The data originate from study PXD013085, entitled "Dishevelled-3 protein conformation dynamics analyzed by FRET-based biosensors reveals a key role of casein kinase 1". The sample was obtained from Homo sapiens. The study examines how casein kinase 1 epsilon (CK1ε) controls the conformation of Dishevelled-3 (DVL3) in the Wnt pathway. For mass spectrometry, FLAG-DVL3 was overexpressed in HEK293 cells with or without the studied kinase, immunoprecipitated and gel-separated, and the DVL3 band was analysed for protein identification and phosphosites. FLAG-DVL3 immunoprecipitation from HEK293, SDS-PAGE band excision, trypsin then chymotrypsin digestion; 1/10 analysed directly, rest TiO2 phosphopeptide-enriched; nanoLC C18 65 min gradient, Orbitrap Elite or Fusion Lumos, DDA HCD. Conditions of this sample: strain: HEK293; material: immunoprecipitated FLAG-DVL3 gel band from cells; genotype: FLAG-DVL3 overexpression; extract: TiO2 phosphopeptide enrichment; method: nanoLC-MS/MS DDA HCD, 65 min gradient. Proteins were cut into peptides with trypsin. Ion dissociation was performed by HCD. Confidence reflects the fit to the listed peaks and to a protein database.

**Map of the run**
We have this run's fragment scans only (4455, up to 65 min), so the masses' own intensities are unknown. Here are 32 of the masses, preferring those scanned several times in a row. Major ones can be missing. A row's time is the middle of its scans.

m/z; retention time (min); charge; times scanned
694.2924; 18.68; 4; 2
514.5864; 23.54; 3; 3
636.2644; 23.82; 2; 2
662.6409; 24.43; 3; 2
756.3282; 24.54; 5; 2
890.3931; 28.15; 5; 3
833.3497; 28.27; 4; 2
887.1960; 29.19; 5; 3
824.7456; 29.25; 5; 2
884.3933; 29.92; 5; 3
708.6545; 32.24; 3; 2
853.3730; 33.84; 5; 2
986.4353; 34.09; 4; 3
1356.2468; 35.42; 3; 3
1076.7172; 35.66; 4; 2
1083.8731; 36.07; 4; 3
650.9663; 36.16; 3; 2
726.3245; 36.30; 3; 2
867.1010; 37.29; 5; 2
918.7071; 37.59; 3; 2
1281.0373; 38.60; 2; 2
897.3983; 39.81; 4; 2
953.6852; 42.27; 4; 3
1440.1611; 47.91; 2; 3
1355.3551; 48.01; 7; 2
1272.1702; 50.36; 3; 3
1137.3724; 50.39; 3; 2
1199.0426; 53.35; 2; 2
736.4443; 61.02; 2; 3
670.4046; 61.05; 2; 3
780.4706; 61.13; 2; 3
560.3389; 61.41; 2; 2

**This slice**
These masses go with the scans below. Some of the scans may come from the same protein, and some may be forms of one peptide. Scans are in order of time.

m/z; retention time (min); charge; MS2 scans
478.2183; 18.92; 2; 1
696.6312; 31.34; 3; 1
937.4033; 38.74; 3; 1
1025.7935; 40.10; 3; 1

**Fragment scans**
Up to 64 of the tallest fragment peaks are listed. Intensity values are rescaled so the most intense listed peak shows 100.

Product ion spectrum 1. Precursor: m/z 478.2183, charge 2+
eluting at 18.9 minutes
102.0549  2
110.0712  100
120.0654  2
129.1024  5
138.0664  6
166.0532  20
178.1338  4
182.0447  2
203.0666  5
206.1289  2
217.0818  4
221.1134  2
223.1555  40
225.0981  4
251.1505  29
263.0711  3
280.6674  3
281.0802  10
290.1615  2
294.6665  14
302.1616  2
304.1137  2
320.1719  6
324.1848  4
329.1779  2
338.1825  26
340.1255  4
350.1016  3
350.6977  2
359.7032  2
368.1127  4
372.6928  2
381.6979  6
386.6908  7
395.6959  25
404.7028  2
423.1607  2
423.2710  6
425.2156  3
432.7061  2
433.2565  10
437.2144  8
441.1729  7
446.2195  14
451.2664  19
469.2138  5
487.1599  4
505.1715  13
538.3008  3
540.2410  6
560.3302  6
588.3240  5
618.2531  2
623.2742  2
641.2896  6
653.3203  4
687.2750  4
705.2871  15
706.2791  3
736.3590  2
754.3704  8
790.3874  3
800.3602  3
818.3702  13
Best hit: QNM[+15.9949]DIYR - possible, 45% or SLS[+79.9663]HLYR - unlikely, 10%
Peak identities (first sequence):
ion	m/z
y2	338.1825
y3	451.2664
b4	505.1715
b5	618.2531
y2-H2O	320.1719
y3-H2O	433.2565
b2-H2O	225.0981
b4-CH4SO	441.1729
b4-H2O	487.1599
prec-CH4SO++	446.2195
prec-H2O++	469.2138

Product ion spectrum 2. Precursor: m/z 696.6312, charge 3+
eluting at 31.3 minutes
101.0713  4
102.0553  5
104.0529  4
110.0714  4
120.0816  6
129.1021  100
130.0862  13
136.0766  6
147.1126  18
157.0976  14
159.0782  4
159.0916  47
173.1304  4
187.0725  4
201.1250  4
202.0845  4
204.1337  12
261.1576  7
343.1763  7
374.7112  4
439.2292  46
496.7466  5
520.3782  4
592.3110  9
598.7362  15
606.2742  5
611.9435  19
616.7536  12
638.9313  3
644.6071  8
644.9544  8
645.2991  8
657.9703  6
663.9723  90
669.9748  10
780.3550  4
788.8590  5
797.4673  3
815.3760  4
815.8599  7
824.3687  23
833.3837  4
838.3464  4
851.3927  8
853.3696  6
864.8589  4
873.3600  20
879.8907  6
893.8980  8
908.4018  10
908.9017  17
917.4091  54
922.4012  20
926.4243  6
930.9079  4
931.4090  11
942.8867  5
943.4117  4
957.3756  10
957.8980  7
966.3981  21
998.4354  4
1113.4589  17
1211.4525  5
Best hit: GVWAERDS[+79.9663]DDERPSFGGK - confident, 99%
From: Tuftelin-interacting protein 11 (TFIP11, Q9UBB9)
Peak identities:
ion	m/z
y1	147.1126
y2	204.1337
y3	261.1576
y6	592.3110
y7++	374.7112
y8++	439.2292
y9++	496.7466
y15++	873.3600
y16++	966.3981
y16+++	644.6071
b2	157.0976
b3	343.1763
b10	1211.4525
b16++	942.8867
y1-NH3	130.0862
y14-H3PO4++	788.8590
y15-H3PO4++	824.3687
y15-NH3++	864.8589
y16-H3PO4++	917.4091
y16-H2O++	957.3756
y16-NH3++	957.8980
b9-H3PO4	998.4354
b10-H3PO4	1113.4589
b16-H3PO4++	893.8980
b17-H3PO4++	922.4012
a2	129.1021
prec-H3PO4+++	663.9723
imm(E)	102.0553
imm(F)	120.0816
imm(W)	159.0916

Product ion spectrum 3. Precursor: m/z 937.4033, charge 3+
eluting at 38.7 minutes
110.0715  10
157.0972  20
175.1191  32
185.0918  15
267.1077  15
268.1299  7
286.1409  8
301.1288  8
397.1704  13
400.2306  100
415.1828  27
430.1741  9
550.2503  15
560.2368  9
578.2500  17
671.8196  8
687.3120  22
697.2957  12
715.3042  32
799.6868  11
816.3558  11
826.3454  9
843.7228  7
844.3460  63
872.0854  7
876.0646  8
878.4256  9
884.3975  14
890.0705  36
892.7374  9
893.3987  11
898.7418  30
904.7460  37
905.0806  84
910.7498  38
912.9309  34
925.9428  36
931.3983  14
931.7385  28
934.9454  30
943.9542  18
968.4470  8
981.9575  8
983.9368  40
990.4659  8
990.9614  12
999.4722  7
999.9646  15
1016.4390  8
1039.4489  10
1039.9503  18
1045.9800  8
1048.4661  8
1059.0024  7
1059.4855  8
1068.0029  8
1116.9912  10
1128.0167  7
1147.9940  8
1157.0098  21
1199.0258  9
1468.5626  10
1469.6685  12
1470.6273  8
Best hit: SPTEYHEPVY[+79.9663]ANPFYRPTT[+79.9663]PQR - likely, 75% or SPTEYHEPVY[+79.9663]ANPFYRPT[+79.9663]TPQR - unlikely, 10%
The peaks do not settle the modification site.
From: Palmdelphin (PALMD, Q9NP74)
Peak identities (first sequence):
ion	m/z
y1	175.1191
y3	400.2306
y10++	671.8196
y15++	983.9368
y16++	1048.4661
y17++	1116.9912
b2	185.0918
b3	286.1409
b4	415.1828
b5	578.2500
b6	715.3042
b7	844.3460
b12	1468.5626
b16++	1016.4390
y15-H3PO4++	934.9454
y16-H3PO4++	999.4722
y16-H2O++	1039.4489
y16-NH3++	1039.9503
y17-H3PO4++	1068.0029
b3-H2O	268.1299
b4-H2O	397.1704
b5-H2O	560.2368
b6-H2O	697.2957
b7-H2O	826.3454
b19-H3PO4++	1157.0098
a2	157.0972
a5	550.2503
a6	687.3120
a7	816.3558
prec-H3PO4+++	904.7460
prec-H2O+++	931.3983
prec-NH3+++	931.7385
internal-HE	267.1077
internal-YH	301.1288
internal-EYH	430.1741
imm(H)	110.0715
prec-H3PO4+++ isotope	905.0806

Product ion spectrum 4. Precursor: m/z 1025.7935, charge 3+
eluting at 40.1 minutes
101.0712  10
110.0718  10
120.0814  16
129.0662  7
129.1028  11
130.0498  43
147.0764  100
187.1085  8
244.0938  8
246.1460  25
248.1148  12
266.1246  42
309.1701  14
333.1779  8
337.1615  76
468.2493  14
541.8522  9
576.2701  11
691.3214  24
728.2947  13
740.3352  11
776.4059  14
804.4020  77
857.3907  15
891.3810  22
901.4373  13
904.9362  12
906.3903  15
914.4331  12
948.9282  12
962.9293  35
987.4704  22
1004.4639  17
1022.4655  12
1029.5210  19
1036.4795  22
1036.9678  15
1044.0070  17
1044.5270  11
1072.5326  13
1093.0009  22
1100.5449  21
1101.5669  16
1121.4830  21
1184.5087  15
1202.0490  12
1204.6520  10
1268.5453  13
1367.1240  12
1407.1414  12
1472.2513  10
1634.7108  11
Best hit: GAHAPQELPQAKGS[+79.9663]DDELFLGGSNQDSVQ - confident, 99%
From: Hypermethylated in cancer 2 protein (HIC2, Q96JB3)
Peak identities:
ion	m/z
y1	147.0764
y2	246.1460
y3	333.1779
y5	576.2701
y9	891.3810
y10	1004.4639
b2	129.0662
b3	266.1246
b4	337.1615
b7	691.3214
b8	804.4020
b9	901.4373
b10	1029.5210
b11	1100.5449
b17++	906.3903
b18++	962.9293
b19++	1036.4795
b20++	1093.0009
y1-NH3	130.0498
y22-NH3++	1184.5087
b3-H2O	248.1148
b17-H3PO4++	857.3907
b19-H3PO4++	987.4704
b20-H3PO4++	1044.0070
b21-H3PO4++	1072.5326
a2	101.0712
a4	309.1701
a8	776.4059
internal-SV	187.1085
internal-QD	244.0938
internal-PQEL	468.2493
imm(H)	110.0718
imm(F)	120.0814

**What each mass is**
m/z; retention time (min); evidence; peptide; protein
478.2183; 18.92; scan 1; QNM[+15.9949]DIYR (only a guess); -
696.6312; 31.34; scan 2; GVWAERDS[+79.9663]DDERPSFGGK; TFIP11
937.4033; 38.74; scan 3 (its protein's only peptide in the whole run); SPTEYHEPVY[+79.9663]ANPFYRPTT[+79.9663]PQR (site uncertain); PALMD (rests on one peptide)
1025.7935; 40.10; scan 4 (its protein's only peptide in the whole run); GAHAPQELPQAKGS[+79.9663]DDELFLGGSNQDSVQ; HIC2 (rests on one peptide)